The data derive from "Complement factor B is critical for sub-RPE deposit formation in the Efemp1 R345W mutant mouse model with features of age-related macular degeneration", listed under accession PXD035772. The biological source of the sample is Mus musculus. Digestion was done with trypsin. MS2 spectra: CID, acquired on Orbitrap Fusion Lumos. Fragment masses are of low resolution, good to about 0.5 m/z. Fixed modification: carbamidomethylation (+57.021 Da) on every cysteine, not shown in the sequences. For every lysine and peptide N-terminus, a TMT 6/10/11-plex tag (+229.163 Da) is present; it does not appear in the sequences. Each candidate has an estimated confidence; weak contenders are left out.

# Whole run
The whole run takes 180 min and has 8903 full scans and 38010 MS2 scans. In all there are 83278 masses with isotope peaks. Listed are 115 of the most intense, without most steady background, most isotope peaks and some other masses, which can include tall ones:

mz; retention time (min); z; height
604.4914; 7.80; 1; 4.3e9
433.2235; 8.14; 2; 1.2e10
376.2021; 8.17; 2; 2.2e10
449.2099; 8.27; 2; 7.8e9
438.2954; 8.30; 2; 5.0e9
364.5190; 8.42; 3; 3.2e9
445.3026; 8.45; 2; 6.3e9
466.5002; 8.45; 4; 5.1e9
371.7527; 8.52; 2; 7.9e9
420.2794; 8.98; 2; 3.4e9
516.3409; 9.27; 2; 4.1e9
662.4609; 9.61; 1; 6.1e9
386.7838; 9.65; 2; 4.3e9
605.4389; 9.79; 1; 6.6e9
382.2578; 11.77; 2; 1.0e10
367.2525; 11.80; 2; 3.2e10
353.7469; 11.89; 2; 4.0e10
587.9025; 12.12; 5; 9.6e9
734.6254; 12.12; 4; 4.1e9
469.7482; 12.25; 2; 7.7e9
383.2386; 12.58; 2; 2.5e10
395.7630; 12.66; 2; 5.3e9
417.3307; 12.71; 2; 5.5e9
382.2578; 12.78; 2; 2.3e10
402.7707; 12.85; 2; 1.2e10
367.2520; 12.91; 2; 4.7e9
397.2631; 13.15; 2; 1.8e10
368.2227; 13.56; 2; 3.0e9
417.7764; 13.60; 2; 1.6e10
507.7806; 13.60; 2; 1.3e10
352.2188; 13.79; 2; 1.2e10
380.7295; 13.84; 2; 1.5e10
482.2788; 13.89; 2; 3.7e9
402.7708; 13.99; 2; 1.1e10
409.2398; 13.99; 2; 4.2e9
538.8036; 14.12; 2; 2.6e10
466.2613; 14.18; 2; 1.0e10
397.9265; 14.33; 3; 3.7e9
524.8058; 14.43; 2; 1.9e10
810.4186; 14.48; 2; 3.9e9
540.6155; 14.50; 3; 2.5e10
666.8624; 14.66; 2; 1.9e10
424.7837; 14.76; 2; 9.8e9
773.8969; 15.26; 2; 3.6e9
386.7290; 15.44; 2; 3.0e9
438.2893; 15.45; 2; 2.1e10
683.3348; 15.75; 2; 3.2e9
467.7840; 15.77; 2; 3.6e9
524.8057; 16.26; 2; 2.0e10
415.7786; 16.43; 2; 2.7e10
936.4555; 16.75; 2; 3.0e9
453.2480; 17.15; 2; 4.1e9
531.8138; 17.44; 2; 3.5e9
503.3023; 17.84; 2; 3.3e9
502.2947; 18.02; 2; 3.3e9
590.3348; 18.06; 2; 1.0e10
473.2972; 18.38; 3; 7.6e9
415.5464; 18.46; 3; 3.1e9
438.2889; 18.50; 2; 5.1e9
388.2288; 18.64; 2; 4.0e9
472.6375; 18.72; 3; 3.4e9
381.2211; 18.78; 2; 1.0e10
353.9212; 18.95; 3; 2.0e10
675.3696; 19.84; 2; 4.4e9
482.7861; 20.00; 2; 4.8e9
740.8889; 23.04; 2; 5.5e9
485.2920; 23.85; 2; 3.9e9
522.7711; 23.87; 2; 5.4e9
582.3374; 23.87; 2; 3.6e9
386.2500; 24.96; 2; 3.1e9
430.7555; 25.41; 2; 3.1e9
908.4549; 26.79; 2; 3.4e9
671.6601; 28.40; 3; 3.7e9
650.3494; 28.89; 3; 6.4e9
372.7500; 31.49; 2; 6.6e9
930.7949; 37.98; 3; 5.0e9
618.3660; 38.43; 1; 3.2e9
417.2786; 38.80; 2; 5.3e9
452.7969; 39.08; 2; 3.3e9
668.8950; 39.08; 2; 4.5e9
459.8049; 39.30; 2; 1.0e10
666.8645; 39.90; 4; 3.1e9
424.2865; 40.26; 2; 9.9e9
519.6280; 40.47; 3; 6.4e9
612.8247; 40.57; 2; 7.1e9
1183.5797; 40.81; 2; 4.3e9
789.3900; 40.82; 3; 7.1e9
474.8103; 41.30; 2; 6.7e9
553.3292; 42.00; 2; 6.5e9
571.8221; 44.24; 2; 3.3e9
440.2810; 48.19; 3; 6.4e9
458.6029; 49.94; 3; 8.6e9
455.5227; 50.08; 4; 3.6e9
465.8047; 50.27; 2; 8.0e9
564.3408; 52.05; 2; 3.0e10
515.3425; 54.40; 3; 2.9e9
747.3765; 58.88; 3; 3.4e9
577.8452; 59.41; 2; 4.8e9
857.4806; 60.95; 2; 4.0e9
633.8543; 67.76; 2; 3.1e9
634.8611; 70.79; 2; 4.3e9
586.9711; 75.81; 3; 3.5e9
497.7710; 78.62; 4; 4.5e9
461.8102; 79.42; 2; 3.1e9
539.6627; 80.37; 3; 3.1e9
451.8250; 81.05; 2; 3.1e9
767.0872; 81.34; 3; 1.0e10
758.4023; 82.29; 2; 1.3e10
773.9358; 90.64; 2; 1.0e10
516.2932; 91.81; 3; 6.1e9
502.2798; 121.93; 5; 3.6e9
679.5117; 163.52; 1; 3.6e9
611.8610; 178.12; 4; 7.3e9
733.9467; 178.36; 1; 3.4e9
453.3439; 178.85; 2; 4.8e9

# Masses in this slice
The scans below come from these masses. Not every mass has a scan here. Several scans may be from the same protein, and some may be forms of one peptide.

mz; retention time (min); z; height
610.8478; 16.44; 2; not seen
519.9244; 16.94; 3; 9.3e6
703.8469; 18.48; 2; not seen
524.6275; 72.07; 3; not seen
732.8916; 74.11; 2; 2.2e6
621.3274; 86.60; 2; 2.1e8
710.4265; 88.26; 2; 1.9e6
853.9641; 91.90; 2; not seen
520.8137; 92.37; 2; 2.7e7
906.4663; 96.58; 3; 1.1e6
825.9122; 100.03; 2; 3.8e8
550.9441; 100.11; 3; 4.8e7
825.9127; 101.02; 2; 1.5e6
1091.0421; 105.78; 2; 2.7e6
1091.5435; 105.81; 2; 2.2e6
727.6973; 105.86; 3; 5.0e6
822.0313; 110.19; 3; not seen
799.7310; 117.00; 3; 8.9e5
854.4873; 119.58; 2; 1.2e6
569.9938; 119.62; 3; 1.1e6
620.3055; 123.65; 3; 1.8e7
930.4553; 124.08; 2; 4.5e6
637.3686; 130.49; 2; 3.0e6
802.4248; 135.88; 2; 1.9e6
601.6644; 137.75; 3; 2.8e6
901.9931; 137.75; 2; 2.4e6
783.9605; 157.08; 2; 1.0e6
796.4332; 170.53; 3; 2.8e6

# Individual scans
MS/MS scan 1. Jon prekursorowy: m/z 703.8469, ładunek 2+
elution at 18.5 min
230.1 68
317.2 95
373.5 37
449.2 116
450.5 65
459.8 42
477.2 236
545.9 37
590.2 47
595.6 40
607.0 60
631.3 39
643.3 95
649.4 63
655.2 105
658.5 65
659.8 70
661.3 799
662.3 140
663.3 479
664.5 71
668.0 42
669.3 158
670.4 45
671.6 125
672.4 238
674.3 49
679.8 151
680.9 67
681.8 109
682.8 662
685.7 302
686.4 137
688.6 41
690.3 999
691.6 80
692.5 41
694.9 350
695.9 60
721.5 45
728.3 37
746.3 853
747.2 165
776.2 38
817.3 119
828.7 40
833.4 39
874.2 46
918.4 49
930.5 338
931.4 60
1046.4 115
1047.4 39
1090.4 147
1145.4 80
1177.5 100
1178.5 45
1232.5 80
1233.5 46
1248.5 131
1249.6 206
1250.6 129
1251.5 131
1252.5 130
Identified fragments:
  317.2 b1
  449.2 a2
  477.2 b2
  545.9 y10²⁺
  590.2 y5
  631.3 b4
  643.3 y6-H2O
  661.3 y6
  662.3 y6 13C
  694.9 prec-H2O²⁺
  728.3 b5-H2O
  746.3 b5
  747.2 b5 13C
  776.2 y7
  817.3 b6
  833.4 y8
  918.4 b7
  930.5 y9
  931.4 y9 13C
  1046.4 b8
  1047.4 b8 13C
  1090.4 y10
  1145.4 b9
  1232.5 b10
  1233.5 b10 13C
Peptide candidates:
1. SCPGDATQVSR 99%
Source protein: Hemicentin-1 (Hmcn1, D3YXG0)

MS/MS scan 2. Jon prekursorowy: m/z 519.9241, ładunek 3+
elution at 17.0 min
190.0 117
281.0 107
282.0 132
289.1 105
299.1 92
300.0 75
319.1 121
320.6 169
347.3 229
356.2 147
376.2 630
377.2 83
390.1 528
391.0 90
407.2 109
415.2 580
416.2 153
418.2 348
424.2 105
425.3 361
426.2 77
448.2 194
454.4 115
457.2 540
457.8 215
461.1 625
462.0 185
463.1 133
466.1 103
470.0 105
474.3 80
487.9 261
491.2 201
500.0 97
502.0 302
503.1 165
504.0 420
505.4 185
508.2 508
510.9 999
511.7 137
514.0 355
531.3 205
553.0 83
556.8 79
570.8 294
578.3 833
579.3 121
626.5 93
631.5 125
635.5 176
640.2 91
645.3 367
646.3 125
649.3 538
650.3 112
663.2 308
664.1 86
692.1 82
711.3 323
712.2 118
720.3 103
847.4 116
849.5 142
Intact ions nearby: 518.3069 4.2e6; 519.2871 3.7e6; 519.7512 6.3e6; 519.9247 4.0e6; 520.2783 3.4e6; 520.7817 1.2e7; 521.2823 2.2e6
Identified fragments:
  289.1 y2
  320.6 b4²⁺
  356.2 b5²⁺
  418.2 y3
  424.2 b2 or y6²⁺
  457.2 b6²⁺
  531.3 y4
  570.8 b8²⁺
  635.5 b9²⁺
  640.2 b4
  645.3 y5
  646.3 y5 13C
  711.3 b5
  712.2 b5 13C
  847.4 y6
Peptide candidates:
1. HGESAW(ox)NLENR 90%
Source protein: Phosphoglycerate mutase 1 (Pgam1, Q9DBJ1)

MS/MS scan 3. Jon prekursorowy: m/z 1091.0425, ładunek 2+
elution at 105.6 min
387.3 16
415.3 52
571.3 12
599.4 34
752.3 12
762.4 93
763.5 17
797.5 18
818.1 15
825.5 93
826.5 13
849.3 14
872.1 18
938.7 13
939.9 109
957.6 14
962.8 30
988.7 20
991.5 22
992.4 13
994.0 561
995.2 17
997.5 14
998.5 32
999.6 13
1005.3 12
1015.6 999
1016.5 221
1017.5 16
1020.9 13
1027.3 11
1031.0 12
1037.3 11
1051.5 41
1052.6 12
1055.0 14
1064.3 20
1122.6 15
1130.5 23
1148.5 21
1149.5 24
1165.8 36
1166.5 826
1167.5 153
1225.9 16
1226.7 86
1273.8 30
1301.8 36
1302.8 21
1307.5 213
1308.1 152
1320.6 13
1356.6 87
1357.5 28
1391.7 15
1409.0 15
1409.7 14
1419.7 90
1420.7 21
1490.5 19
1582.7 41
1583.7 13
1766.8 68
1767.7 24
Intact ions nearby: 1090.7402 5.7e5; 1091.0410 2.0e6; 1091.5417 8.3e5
Identified fragments:
  415.3 b2
  599.4 b4
  762.4 y7
  763.5 y7 13C
  825.5 b6
  826.5 b6 13C
  998.5 y10-NH3
  999.6 y10-NH3 13C
  1015.6 y10
  1016.5 y10 13C
  1051.5 b8
  1052.6 b8 13C
  1130.5 y11
  1148.5 b9-H2O
  1149.5 b9-NH3
  1166.5 b9
  1167.5 b9 13C
  1320.6 b11
  1356.6 y13
  1357.5 y13 13C
  1419.7 b12
  1420.7 b12 13C
  1582.7 y15
  1583.7 y15 13C
  1766.8 y17
  1767.7 y17 13C
Peptide candidates:
1. GQPSPEPEDPGVPFNTGAR 90%
Source protein: Retinal-specific phospholipid-transporting ATPase ABCA4 (Abca4, O35600)

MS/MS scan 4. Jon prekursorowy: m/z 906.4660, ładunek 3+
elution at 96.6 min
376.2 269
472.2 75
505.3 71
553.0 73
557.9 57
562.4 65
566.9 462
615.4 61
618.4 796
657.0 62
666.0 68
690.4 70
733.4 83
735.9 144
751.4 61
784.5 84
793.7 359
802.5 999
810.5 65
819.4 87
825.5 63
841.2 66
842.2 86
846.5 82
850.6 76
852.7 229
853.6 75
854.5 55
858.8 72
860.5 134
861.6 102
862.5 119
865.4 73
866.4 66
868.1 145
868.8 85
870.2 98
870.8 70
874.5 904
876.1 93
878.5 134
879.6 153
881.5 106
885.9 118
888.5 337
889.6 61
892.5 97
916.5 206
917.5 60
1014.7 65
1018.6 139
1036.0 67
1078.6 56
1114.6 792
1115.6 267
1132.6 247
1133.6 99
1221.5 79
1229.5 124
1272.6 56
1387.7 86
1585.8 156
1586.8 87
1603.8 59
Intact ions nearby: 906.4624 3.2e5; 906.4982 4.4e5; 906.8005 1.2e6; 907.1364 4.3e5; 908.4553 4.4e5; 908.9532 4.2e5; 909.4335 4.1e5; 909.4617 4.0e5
Identified fragments:
  376.2 y1
  562.4 y2
  566.9 b8²⁺
  690.4 y3
  735.9 b12-H2O²⁺ or y11-H2O²⁺
  784.5 y12-H2O²⁺
  793.7 y12²⁺
  802.5 b13²⁺
  810.5 b5
  819.4 y4
  850.6 y13²⁺
  881.5 b6
  892.5 b15-H2O²⁺
  916.5 y5
  917.5 y5 13C
  1014.7 b17²⁺
  1018.6 b7
  1078.6 b18²⁺
  1114.6 y7
  1132.6 b8
  1133.6 b8 13C
  1229.5 y8 or b9
  1387.7 y10 or b11
  1585.8 y12
  1586.8 y12 13C
  1603.8 b13
Peptide candidates:
1. VLHACAHNPTGTDPTPEQWK 99%
Source protein: Aspartate aminotransferase, cytoplasmic (Got1, P05201)

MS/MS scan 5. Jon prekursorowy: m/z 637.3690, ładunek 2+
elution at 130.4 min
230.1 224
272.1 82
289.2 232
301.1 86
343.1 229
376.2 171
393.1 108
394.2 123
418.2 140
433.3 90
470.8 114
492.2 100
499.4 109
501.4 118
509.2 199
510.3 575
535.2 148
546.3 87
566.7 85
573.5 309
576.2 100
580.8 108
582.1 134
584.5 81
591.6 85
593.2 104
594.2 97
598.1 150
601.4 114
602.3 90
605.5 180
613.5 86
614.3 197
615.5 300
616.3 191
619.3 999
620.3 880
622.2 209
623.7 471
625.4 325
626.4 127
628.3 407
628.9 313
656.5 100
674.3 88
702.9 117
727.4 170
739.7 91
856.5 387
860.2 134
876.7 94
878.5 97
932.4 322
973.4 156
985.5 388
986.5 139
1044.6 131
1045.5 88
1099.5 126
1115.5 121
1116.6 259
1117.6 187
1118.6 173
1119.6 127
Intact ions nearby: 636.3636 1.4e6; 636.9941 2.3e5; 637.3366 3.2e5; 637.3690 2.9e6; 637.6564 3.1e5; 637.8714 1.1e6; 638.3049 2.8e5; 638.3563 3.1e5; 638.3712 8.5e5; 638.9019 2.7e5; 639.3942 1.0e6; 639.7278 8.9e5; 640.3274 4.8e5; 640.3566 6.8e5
Identified fragments:
  272.1 y2-NH3
  289.2 y2
  301.1 b1
  418.2 y3
  501.4 b3
  614.3 b4
  628.3 prec-H2O²⁺
  727.4 b5
  856.5 b6
  860.2 y7
  973.4 y8
  985.5 b7
  986.5 b7 13C
  1099.5 b8
Peptide candidates:
1. ALSLLEENR 99%
Source protein: Retinal-specific phospholipid-transporting ATPase ABCA4 (Abca4, O35600)

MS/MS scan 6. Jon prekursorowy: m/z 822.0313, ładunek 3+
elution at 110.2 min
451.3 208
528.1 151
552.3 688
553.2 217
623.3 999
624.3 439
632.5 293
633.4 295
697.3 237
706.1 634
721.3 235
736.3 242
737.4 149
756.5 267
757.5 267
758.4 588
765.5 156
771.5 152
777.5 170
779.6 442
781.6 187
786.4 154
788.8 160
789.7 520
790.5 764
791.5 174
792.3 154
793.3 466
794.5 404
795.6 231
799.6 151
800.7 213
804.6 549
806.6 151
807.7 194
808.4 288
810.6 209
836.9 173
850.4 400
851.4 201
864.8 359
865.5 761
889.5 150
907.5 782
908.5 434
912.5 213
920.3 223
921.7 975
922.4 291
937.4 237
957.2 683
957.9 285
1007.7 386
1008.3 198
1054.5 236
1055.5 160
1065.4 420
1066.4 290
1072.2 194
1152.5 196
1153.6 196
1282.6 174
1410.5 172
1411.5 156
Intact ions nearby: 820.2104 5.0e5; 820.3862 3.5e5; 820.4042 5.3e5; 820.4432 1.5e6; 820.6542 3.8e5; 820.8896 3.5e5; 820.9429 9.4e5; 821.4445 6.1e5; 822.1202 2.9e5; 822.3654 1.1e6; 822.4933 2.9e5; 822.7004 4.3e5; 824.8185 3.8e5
Identified fragments:
  451.3 y3
  528.1 y10²⁺
  552.3 y4
  553.2 y4 13C
  623.3 y5
  624.3 y5 13C
  706.1 b10²⁺
  721.3 b4
  736.3 y6
  737.4 y6 13C
  779.6 b11²⁺
  793.3 y7
  808.4 b5
  850.4 y8
  851.4 y8 13C
  864.8 b14²⁺
  889.5 y9-H2O
  907.5 y9
  908.5 y9 13C
  912.5 b15-H2O²⁺
  921.7 b15²⁺
  937.4 b6 or y17²⁺
  957.2 b16²⁺
  1007.7 b17²⁺
  1054.5 y10
  1055.5 y10 13C
  1065.4 b7
  1066.4 b7 13C
  1072.2 b18-H2O²⁺
  1152.5 b8
  1410.5 b10
  1411.5 b10 13C
Peptide candidates:
1. GW(diox)SESEQSEEFGGGIATM(ox)ER 85%
Source protein: LIM domain and actin-binding protein 1 (Lima1, Q9ERG0)

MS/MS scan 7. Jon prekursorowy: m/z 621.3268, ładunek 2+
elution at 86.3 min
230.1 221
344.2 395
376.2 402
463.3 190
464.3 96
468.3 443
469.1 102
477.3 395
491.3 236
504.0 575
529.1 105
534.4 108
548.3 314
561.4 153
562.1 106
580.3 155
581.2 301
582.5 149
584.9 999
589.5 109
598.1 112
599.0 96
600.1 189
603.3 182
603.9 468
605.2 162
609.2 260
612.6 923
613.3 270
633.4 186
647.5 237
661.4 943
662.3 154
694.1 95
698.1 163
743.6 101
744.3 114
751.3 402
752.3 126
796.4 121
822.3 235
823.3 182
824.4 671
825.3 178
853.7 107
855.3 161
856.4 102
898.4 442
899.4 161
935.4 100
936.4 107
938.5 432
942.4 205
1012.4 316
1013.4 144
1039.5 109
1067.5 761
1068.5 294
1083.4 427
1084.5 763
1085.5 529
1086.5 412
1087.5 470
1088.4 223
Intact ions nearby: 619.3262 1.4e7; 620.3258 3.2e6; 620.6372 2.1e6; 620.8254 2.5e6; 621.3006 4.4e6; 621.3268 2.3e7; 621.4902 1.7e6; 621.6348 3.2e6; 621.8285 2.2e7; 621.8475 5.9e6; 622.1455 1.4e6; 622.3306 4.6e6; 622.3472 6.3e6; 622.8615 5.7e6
Identified fragments:
  344.2 b1
  376.2 y6²⁺
  463.3 a2
  491.3 b2
  548.3 b3
  581.2 y4
  612.6 prec-H2O²⁺
  633.4 a4
  661.4 b4
  662.3 b4 13C
  751.3 y6
  752.3 y6 13C
  796.4 a5
  824.4 b5
  825.3 b5 13C
  898.4 y7
  899.4 y7 13C
  938.5 b6
  1067.5 b7
  1068.5 b7 13C
Peptide candidates:
1. NFGLYNER 99%
Source protein: Aspartate aminotransferase, cytoplasmic (Got1, P05201)

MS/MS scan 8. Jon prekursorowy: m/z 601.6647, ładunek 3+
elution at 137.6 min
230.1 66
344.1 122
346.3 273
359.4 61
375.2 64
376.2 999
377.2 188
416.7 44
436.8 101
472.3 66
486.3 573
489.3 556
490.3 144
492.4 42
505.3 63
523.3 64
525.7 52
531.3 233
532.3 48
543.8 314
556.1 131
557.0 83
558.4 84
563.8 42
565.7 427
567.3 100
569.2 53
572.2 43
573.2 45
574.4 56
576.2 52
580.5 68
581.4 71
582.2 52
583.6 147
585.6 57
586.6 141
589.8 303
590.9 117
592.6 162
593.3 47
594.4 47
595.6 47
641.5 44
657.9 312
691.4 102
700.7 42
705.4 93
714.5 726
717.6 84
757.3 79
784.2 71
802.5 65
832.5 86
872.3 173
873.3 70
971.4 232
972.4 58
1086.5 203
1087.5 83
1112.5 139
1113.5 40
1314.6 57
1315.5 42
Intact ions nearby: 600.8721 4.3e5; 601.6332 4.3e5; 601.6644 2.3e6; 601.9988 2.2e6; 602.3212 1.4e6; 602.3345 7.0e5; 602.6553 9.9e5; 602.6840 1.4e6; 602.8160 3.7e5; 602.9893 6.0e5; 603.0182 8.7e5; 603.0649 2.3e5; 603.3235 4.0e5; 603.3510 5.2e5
Identified fragments:
  376.2 y1
  377.2 y1 13C
  416.7 y5²⁺
  436.8 b6²⁺
  472.3 y2-NH3
  486.3 b7²⁺
  489.3 y2
  490.3 y2 13C
  531.3 b3
  532.3 b3 13C
  543.8 b8²⁺
  657.9 b10²⁺
  705.4 b11-H2O²⁺
  714.5 b11²⁺
  717.6 y4
  757.3 b5
  832.5 y5
  872.3 b6
  873.3 b6 13C
  971.4 b7
  972.4 b7 13C
  1086.5 b8
  1087.5 b8 13C
  1314.6 b10
  1315.5 b10 13C
Peptide candidates:
1. TEAPEDVDLDLK 99%
Source protein: LIM domain and actin-binding protein 1 (Lima1, Q9ERG0)

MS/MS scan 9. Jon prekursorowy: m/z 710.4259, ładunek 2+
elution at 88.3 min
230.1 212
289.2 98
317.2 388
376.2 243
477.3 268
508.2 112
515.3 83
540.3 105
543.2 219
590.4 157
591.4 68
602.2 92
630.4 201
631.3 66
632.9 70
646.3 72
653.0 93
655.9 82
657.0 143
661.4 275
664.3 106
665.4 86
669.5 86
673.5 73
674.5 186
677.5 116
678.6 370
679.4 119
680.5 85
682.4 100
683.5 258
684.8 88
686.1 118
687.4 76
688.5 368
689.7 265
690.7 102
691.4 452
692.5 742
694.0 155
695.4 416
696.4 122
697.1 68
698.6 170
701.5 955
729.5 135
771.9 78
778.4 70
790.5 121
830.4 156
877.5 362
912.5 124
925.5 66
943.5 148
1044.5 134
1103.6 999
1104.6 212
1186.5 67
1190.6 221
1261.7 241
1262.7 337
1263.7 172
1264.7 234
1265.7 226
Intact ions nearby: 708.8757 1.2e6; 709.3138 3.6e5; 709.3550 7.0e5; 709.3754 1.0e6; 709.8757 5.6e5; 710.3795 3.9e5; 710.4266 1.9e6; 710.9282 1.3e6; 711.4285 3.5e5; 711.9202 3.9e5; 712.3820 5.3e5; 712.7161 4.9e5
Identified fragments:
  289.2 a1
  317.2 b1
  376.2 y1
  477.3 y2
  515.3 a3
  543.2 b3
  590.4 y3
  591.4 y3 13C
  630.4 b4
  631.3 b4 13C
  673.5 y4-H2O
  691.4 y4
  701.5 prec-H2O²⁺
  729.5 b5
  790.5 y5
  830.4 b6
  877.5 y6
  925.5 b7-H2O
  943.5 b7
  1044.5 b8
  1103.6 y8
  1104.6 y8 13C
Peptide candidates:
1. SPESVTLTK 99%
Source protein: DNA ligase 1 (Lig1, P37913)

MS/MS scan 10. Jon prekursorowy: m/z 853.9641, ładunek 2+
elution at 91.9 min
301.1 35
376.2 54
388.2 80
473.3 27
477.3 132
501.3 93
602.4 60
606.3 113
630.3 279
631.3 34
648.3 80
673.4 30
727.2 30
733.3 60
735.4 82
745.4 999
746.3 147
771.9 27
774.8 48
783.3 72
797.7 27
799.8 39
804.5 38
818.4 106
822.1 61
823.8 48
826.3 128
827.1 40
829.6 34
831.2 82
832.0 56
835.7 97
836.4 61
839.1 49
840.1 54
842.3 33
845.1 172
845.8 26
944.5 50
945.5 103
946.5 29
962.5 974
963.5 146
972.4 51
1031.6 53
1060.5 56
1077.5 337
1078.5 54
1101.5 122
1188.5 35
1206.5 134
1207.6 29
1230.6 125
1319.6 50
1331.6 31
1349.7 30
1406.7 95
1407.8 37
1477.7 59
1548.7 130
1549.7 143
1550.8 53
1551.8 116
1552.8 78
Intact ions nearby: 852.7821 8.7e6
Identified fragments:
  301.1 b1
  376.2 y1
  388.2 b2
  473.3 a3
  477.3 y2
  501.3 b3
  602.4 a4
  606.3 y3
  630.3 b4
  631.3 b4 13C
  735.4 y4
  745.4 b5
  746.3 b5 13C
  842.3 b6-NH3
  845.1 prec-H2O²⁺
  945.5 y6-NH3
  946.5 y6-NH3 13C
  962.5 y6
  963.5 y6 13C
  972.4 b7
  1060.5 y7-NH3
  1077.5 y7
  1078.5 y7 13C
  1101.5 b8
  1188.5 y8-H2O
  1206.5 y8
  1207.6 y8 13C
  1230.6 b9
  1319.6 y9
  1331.6 b10
  1406.7 y10
  1407.8 y10 13C
Peptide candidates:
1. ASLEN(deam)NLEETK 98%
Source protein: Keratin, type I cytoskeletal 14 (Krt14, Q61781) (or a close relative)

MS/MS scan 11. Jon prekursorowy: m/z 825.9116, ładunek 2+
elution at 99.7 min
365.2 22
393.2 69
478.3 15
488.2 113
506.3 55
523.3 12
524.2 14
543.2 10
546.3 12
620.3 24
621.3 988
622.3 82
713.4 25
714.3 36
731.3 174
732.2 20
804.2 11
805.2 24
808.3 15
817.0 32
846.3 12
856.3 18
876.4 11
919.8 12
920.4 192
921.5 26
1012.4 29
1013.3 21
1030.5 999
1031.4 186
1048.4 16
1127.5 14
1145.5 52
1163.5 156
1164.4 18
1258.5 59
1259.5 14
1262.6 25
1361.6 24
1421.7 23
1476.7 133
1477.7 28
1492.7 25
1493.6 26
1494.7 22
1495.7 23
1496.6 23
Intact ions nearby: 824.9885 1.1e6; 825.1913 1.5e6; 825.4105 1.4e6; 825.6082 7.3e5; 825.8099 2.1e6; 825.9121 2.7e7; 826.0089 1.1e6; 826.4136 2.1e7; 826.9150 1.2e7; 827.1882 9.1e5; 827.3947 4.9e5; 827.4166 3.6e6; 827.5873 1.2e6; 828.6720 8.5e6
Identified fragments:
  365.2 a1
  393.2 b1
  478.3 a2
  488.2 y4 or b2-H2O
  506.3 b2
  621.3 b3
  622.3 b3 13C
  713.4 y6-H2O
  714.3 y6-NH3
  731.3 y6
  732.2 y6 13C
  805.2 b5
  817.0 prec-H2O²⁺
  920.4 b6
  921.5 b6 13C
  1012.4 y9-H2O
  1030.5 y9
  1048.4 b7
  1127.5 y10-H2O
  1163.5 b8
  1164.4 b8 13C
  1258.5 y11
  1259.5 y11 13C
  1262.6 b9
  1361.6 b10
  1476.7 b11
  1477.7 b11 13C
Peptide candidates:
1. YLDPSDQDVVDR 99%
Source protein: Rod outer segment membrane protein 1 (Rom1, P32958)

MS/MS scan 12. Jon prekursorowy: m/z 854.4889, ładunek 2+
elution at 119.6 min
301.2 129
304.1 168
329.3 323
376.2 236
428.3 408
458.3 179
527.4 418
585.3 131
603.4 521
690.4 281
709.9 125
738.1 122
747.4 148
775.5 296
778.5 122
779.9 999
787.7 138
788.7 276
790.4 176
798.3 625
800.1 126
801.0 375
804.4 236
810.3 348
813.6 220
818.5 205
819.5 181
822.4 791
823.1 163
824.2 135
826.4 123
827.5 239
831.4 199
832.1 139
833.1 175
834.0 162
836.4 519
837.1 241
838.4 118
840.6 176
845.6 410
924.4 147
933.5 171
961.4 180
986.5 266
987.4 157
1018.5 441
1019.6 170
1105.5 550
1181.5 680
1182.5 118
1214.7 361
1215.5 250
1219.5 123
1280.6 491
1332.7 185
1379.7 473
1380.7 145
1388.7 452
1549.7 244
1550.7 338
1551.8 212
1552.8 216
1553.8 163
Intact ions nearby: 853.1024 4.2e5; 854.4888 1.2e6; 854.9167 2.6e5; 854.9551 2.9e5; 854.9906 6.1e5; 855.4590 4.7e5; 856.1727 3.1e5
Identified fragments:
  301.2 a1
  329.3 b1
  376.2 y1
  428.3 b2
  527.4 b3
  585.3 y3-H2O
  603.4 y3
  690.4 b4
  747.4 b5
  775.5 y5
  804.4 b6
  845.6 prec-H2O²⁺
  933.5 b7
  961.4 y7
  1018.5 y8
  1019.6 y8 13C
  1105.5 b9
  1181.5 y9
  1182.5 y9 13C
  1219.5 b10
  1280.6 y10
  1332.7 b11
  1379.7 y11
  1380.7 y11 13C
Peptide candidates:
1. VVVYGGEGDNLK 99%
Source protein: E3 ubiquitin-protein ligase HECTD3 (Hectd3, Q3U487)

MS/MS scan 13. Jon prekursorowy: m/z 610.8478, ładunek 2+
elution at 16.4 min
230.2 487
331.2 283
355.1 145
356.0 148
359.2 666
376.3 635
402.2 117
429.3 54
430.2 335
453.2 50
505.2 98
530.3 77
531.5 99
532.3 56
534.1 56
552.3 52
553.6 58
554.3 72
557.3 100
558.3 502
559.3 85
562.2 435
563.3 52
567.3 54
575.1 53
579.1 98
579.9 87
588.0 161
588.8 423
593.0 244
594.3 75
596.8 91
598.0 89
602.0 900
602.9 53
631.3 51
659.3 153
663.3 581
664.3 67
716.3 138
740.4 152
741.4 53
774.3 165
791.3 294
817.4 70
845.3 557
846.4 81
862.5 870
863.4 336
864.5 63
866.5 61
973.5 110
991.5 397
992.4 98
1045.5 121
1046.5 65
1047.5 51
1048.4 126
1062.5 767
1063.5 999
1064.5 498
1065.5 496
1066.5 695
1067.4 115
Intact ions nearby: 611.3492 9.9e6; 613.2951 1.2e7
Identified fragments:
  331.2 a1
  359.2 b1
  376.3 y1
  402.2 a2
  430.2 b2
  505.2 y2
  530.3 a3
  558.3 b3
  559.3 b3 13C
  562.2 y3
  563.3 y3 13C
  602.0 prec-H2O²⁺
  631.3 a4
  659.3 b4
  663.3 y4
  664.3 y4 13C
  716.3 b5
  774.3 y5-NH3
  791.3 y5
  817.4 a6
  845.3 b6
  846.4 b6 13C
  862.5 y6
  863.4 y6 13C
Peptide candidates:
1. EAQTGEK 99%
Source protein: Histone deacetylase 5 (Hdac5, Q9Z2V6)

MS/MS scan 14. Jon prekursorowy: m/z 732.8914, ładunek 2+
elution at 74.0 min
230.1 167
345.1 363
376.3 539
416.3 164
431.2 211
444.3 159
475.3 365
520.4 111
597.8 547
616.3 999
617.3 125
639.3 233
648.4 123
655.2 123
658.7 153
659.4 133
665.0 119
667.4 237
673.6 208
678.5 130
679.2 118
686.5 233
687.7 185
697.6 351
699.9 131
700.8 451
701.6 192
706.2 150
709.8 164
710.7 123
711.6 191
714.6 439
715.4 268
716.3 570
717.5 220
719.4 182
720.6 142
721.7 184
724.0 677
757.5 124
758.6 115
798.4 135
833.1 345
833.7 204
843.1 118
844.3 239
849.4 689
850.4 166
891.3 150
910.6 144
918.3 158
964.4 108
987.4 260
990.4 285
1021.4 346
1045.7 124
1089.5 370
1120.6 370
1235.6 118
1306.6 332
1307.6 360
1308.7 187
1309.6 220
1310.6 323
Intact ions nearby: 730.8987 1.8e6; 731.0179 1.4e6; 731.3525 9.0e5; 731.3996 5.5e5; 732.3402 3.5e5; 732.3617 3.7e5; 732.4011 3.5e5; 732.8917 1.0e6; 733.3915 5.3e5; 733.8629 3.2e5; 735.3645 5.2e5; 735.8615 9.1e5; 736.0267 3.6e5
Identified fragments:
  345.1 b1
  376.3 y1
  416.3 a2
  444.3 b2
  475.3 y2
  616.3 b4
  617.3 b4 13C
  724.0 prec-H2O²⁺
  849.4 y5
  850.4 y5 13C
  891.3 b6
  964.4 y6
  990.4 b7
  1021.4 y7
  1089.5 b8
  1120.6 y8
Peptide candidates:
1. DVGDDCVVK 99%
Source protein: HAUS augmin-like complex subunit 7 (Haus7, Q8BKT8)

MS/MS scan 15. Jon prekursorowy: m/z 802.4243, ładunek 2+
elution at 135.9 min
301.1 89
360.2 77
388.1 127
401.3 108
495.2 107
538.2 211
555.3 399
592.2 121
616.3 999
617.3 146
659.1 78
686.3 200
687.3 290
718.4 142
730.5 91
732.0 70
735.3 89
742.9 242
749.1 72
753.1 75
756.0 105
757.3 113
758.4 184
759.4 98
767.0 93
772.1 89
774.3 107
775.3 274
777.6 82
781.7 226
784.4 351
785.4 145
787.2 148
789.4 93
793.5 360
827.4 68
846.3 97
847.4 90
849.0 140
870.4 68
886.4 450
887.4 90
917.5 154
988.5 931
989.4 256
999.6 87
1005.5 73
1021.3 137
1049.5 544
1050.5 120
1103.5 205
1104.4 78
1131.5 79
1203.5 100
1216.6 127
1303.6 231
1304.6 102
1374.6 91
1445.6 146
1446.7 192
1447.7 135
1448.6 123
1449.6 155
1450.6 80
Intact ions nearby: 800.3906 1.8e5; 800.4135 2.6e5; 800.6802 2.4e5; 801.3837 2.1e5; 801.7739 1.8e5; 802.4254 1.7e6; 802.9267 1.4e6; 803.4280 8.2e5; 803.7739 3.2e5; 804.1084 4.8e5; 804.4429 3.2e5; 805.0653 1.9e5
Identified fragments:
  301.1 b1
  360.2 a2
  388.1 b2
  538.2 y4-NH3
  555.3 y4
  616.3 b4
  617.3 b4 13C
  687.3 b5
  718.4 y5
  758.4 b6
  759.4 b6 13C
  793.5 prec-H2O²⁺
  846.3 y6
  886.4 b7
  887.4 b7 13C
  917.5 y7
  988.5 y8
  989.4 y8 13C
  1049.5 b8
  1050.5 b8 13C
  1103.5 y9
  1104.4 y9 13C
  1216.6 y10
  1303.6 y11
  1304.6 y11 13C
Peptide candidates:
1. ASLDAAQYPPWR 99%
Source protein: Rod outer segment membrane protein 1 (Rom1, P32958)

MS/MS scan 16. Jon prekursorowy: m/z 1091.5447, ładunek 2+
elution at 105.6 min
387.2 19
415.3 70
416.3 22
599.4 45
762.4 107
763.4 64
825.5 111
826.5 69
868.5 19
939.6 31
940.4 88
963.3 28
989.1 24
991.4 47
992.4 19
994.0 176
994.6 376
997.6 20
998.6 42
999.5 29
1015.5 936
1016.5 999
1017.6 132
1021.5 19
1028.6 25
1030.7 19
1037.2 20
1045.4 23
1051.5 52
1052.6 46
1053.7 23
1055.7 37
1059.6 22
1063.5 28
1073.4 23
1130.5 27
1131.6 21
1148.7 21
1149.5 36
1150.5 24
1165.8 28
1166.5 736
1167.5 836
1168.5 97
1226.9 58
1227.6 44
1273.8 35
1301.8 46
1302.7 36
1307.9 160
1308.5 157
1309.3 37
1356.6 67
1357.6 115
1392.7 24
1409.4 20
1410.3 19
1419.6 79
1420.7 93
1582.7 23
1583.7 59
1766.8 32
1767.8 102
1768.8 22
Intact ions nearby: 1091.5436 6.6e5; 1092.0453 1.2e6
Identified fragments:
  415.3 b2
  416.3 b2 13C
  599.4 b4
  762.4 y7
  763.4 y7 13C
  825.5 b6
  826.5 b6 13C
  997.6 y10-H2O
  998.6 y10-NH3
  999.5 y10-NH3 13C
  1015.5 y10
  1051.5 b8
  1130.5 y11
  1131.6 y11 13C
  1149.5 b9-NH3
  1150.5 b9-NH3 13C
  1166.5 b9
  1356.6 y13
  1419.6 b12
  1582.7 y15
  1766.8 y17
Peptide candidates:
1. GQPSPEPEDPGVPFNTGAR selected as M+1 90%
Source protein: Retinal-specific phospholipid-transporting ATPase ABCA4 (Abca4, O35600)

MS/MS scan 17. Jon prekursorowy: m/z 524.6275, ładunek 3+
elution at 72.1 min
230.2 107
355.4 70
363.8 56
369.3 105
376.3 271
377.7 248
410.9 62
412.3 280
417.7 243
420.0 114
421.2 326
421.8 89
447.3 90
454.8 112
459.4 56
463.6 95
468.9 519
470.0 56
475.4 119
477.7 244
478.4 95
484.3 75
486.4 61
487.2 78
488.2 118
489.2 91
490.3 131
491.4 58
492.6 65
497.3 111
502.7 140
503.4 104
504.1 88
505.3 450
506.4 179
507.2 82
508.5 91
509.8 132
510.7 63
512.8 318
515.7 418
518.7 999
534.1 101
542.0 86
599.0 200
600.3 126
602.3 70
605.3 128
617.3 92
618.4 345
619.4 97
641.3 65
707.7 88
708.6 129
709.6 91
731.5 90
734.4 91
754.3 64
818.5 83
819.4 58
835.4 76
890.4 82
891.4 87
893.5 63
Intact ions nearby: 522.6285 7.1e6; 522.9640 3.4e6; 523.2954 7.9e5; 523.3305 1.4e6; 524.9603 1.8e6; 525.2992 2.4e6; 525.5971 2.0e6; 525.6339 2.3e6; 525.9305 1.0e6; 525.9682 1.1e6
Identified fragments:
  376.3 y1
  377.7 b4²⁺
  412.3 b5-H2O²⁺
  421.2 b5²⁺
  468.9 b6-H2O²⁺
  477.7 b6²⁺
  478.4 y6²⁺
  487.2 y2-H2O
  488.2 b2
  505.3 y2
  506.4 y2 13C
  518.7 prec-H2O³⁺
  617.3 b3
  618.4 y3
  619.4 y3 13C
  731.5 y4
  754.3 b4
  818.5 y5
Peptide candidates:
1. EEEHSLLEK 99%
Source protein: Nephrocystin-1 (Nphp1, Q9QY53)

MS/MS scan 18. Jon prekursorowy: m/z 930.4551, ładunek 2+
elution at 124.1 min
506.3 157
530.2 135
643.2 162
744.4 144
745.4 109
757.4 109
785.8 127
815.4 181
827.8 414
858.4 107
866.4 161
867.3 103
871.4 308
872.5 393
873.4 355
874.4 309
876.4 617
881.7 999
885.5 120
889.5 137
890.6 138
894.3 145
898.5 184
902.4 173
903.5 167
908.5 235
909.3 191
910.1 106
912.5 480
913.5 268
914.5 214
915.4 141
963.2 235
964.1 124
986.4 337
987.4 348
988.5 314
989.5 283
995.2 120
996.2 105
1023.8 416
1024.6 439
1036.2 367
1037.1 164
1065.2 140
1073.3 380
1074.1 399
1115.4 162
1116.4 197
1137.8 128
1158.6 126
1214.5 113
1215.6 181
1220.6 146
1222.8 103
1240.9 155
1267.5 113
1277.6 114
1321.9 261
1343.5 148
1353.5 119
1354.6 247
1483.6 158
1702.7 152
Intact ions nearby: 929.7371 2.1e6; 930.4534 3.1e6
Identified fragments:
  506.3 b2
  744.4 y6
  871.4 b5
  873.4 y7
  986.4 b6
  988.5 y8
  1115.4 b7
  1214.5 b8
  1353.5 y11
Peptide candidates:
1. FESYDDEVQLTQR selected as M+1 30%
2. FESYDDEVQ(deam)LTQR 20%
Source protein: Retinal-specific phospholipid-transporting ATPase ABCA4 (Abca4, O35600), if the peptide is right

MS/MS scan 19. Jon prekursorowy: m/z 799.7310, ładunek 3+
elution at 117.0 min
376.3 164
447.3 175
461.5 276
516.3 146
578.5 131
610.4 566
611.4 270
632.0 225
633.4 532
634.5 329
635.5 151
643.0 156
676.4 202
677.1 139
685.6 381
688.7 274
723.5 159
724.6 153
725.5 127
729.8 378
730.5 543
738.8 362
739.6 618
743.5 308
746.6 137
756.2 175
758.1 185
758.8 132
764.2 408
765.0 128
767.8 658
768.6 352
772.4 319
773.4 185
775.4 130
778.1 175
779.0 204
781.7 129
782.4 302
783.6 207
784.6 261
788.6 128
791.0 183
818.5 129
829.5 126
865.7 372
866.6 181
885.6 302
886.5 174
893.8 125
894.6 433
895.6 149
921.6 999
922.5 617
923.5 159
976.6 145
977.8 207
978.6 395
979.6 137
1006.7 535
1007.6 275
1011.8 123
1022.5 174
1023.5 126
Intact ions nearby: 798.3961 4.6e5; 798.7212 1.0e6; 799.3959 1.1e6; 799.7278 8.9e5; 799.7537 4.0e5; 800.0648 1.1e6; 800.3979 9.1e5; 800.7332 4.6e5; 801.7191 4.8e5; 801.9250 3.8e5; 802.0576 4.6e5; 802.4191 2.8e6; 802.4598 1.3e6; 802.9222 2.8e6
Identified fragments: none
Peptide candidates: not identified

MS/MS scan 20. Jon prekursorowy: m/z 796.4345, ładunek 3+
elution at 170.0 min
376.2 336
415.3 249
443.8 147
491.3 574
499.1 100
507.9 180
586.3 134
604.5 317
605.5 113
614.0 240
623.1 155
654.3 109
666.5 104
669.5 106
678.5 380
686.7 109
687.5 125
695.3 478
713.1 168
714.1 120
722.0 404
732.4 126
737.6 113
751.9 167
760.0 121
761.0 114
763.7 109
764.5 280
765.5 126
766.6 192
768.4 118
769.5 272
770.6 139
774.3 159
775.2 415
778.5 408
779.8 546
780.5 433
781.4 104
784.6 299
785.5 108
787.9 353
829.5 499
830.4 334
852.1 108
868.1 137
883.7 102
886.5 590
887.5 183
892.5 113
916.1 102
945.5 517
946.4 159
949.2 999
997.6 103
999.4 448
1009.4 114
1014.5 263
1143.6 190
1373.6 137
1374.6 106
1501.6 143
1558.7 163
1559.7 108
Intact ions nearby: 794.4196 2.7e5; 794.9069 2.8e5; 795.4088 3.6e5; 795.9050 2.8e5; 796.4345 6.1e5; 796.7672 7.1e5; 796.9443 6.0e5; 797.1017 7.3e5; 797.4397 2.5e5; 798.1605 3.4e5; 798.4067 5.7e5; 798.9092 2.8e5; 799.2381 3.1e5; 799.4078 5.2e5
Identified fragments:
  376.2 y1
  415.3 y5²⁺
  443.8 y6²⁺
  491.3 y2
  507.9 y7²⁺
  586.3 b4
  604.5 y3
  605.5 y3 13C
  614.0 b10-H2O²⁺ or y9-H2O²⁺
  623.1 y9²⁺ or b10²⁺
  678.5 b11-H2O²⁺
  687.5 b11²⁺
  722.0 y11²⁺
  732.4 y4
  779.8 b13²⁺ or y12²⁺
  829.5 y5
  886.5 y6
  887.5 y6 13C
  892.5 b15²⁺ or y14-H2O²⁺
  945.5 b7
  946.4 b7 13C
  949.2 b16²⁺
  997.6 b17-H2O²⁺ or y7-NH3
  1143.6 y8 or b9
  1373.6 b11
  1374.6 b11 13C
  1501.6 b12
  1558.7 b13
  1559.7 b13 13C
Peptide candidates:
1. IVGSPFDPTTEQGPQIDK 99%
Source protein: Retinal dehydrogenase 2 (Aldh1a2, Q62148)

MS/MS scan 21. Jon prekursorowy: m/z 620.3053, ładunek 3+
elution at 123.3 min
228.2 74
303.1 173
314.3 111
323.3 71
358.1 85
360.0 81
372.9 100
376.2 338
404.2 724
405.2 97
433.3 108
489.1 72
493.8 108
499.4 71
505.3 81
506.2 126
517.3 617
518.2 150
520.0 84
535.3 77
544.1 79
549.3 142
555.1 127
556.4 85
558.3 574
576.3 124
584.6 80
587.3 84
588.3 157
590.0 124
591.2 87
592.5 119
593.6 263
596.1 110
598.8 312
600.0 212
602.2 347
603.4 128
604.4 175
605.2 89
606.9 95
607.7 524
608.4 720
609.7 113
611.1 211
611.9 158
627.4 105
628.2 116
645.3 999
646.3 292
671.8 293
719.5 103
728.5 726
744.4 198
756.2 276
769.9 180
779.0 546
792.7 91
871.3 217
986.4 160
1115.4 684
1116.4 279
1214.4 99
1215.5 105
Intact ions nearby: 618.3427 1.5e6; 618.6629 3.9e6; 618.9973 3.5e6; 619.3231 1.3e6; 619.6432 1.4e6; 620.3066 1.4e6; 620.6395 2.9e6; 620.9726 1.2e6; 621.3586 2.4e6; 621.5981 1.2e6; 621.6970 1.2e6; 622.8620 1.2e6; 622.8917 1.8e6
Identified fragments:
  303.1 y2
  323.3 y5²⁺
  372.9 y6²⁺
  404.2 y3
  405.2 y3 13C
  493.8 b6²⁺
  499.4 y4-H2O
  506.2 b2
  517.3 y4
  518.2 y4 13C
  549.3 b7-H2O²⁺
  558.3 b7²⁺
  598.8 b8-H2O²⁺
  607.7 b8²⁺
  627.4 y5-H2O
  645.3 y5
  646.3 y5 13C
  671.8 b9²⁺
  719.5 b10-H2O²⁺
  728.5 b10²⁺
  744.4 y6
  756.2 b4
  769.9 b11-H2O²⁺
  779.0 b11²⁺
  871.3 b5
  986.4 b6
  1115.4 b7
  1116.4 b7 13C
  1214.4 b8
Peptide candidates:
1. FESYDDEVQLTQR 99%
Source protein: Retinal-specific phospholipid-transporting ATPase ABCA4 (Abca4, O35600)

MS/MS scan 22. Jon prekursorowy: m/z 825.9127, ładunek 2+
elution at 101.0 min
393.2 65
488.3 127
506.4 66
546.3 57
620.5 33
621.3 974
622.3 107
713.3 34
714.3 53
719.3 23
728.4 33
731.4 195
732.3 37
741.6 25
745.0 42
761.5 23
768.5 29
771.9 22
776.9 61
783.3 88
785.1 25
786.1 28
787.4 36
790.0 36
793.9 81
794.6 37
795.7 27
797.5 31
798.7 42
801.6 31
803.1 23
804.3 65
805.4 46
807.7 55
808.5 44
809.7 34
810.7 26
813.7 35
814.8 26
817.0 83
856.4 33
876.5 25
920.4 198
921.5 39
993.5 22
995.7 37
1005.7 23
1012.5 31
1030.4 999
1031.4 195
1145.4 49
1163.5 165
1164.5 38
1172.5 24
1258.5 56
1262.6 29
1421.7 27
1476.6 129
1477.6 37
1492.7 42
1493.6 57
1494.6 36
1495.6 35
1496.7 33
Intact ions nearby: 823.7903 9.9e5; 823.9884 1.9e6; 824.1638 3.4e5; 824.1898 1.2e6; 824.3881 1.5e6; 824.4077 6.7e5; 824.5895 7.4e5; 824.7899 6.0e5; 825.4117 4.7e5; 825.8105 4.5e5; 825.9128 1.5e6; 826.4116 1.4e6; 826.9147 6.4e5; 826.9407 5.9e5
The same precursor as scan 11. The peaks in common include that scan's b5, b6, b8, b9, b11, y6, y9 and y11.
Identified fragments:
  393.2 b1
  488.3 b2-H2O or y4
  506.4 b2
  621.3 b3
  622.3 b3 13C
  713.3 y6-H2O
  714.3 y6-NH3
  731.4 y6
  732.3 y6 13C
  787.4 b5-H2O
  805.4 b5
  817.0 prec-H2O²⁺
  920.4 b6
  921.5 b6 13C
  1012.5 y9-H2O
  1030.4 y9
  1031.4 y9 13C
  1163.5 b8
  1164.5 b8 13C
  1258.5 y11
  1262.6 b9
  1476.6 b11
  1477.6 b11 13C
Peptide candidates:
1. YLDPSDQDVVDR 99%
Source protein: Rod outer segment membrane protein 1 (Rom1, P32958)

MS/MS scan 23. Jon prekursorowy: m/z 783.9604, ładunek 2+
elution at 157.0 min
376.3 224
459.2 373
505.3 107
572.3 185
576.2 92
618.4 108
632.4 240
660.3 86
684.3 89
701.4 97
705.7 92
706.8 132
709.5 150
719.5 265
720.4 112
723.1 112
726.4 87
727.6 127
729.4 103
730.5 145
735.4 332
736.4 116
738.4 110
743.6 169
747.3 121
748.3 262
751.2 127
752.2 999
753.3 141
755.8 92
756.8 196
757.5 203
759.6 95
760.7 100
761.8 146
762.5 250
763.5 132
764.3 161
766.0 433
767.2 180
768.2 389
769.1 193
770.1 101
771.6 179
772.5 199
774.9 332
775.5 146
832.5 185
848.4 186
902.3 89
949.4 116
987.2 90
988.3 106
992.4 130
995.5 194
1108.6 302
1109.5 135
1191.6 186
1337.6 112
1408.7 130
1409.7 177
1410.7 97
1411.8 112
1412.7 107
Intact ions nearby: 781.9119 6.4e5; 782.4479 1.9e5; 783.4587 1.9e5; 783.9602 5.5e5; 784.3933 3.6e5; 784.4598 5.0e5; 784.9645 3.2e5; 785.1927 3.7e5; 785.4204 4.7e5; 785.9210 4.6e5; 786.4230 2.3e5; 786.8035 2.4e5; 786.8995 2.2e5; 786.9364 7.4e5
Identified fragments:
  376.3 y1
  459.2 b2
  505.3 y2
  572.3 b3
  618.4 y3
  701.4 y4-H2O
  719.5 y4
  720.4 y4 13C
  735.4 b4
  736.4 b4 13C
  774.9 prec-H2O²⁺
  832.5 y5
  848.4 b5
  949.4 b6
  995.5 y6
  1108.6 y7
  1109.5 y7 13C
  1191.6 b8
Peptide candidates:
1. NDLYLTLEK 99%
Source protein: Dedicator of cytokinesis protein 3 (Dock3, Q8CIQ7)

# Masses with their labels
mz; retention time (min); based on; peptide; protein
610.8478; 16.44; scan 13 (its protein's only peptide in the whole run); EAQTGEK; Hdac5 (rests on one peptide)
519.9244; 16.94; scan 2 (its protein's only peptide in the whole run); HGESAW(ox)NLENR; Pgam1 (rests on one peptide)
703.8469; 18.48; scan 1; SCPGDATQVSR; Hmcn1
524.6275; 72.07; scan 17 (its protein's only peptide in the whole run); EEEHSLLEK; Nphp1 (rests on one peptide)
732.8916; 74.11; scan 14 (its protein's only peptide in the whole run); DVGDDCVVK; Haus7 (rests on one peptide)
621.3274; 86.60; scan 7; NFGLYNER; Got1
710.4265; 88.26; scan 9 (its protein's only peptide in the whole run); SPESVTLTK; Lig1 (rests on one peptide)
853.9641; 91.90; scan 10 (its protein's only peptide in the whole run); ASLEN(deam)NLEETK; Krt14 (or a close relative) (rests on one peptide)
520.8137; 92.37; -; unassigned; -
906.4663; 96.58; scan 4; VLHACAHNPTGTDPTPEQWK; Got1
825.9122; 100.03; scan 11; YLDPSDQDVVDR; Rom1
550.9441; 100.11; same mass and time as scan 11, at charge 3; YLDPSDQDVVDR; Rom1
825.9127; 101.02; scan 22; YLDPSDQDVVDR; Rom1
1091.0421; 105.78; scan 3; GQPSPEPEDPGVPFNTGAR; Abca4
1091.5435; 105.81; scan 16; GQPSPEPEDPGVPFNTGAR selected as M+1; Abca4
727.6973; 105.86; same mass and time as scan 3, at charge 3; GQPSPEPEDPGVPFNTGAR; Abca4
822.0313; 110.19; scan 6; GW(diox)SESEQSEEFGGGIATM(ox)ER; Lima1
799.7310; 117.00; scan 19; unassigned; -
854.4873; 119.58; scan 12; VVVYGGEGDNLK; Hectd3
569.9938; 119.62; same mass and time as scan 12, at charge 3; VVVYGGEGDNLK; Hectd3
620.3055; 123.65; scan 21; FESYDDEVQLTQR; Abca4
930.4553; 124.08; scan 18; FESYDDEVQLTQR selected as M+1 (only a guess); Abca4, if the peptide is right
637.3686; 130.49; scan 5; ALSLLEENR; Abca4
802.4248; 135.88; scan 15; ASLDAAQYPPWR; Rom1
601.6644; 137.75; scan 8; TEAPEDVDLDLK; Lima1
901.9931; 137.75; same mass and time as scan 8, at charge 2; TEAPEDVDLDLK; Lima1
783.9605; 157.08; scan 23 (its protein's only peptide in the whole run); NDLYLTLEK; Dock3 (rests on one peptide)
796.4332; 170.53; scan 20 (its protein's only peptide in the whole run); IVGSPFDPTTEQGPQIDK; Aldh1a2 (rests on one peptide)

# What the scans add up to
- Scans 3, 5, 16 and 21: 3 peptides of Retinal-specific phospholipid-transporting ATPase ABCA4 (Abca4, O35600). These scans cover residues 525-546 and 1330-1348 of its 2310 residues. Scan 18 may belong here too.
- Scans 4 and 7: 2 peptides of Aspartate aminotransferase, cytoplasmic (Got1, P05201). These scans cover residues 188-207 and 260-267 of its 413 residues.
- Scans 6 and 8: 2 peptides of LIM domain and actin-binding protein 1 (Lima1, Q9ERG0). These scans cover residues 563-574 and 613-632 of its 753 residues.
- Scans 11, 15 and 22: 2 peptides of Rod outer segment membrane protein 1 (Rom1, P32958). These scans cover residues 86-97 and 187-198 of its 351 residues.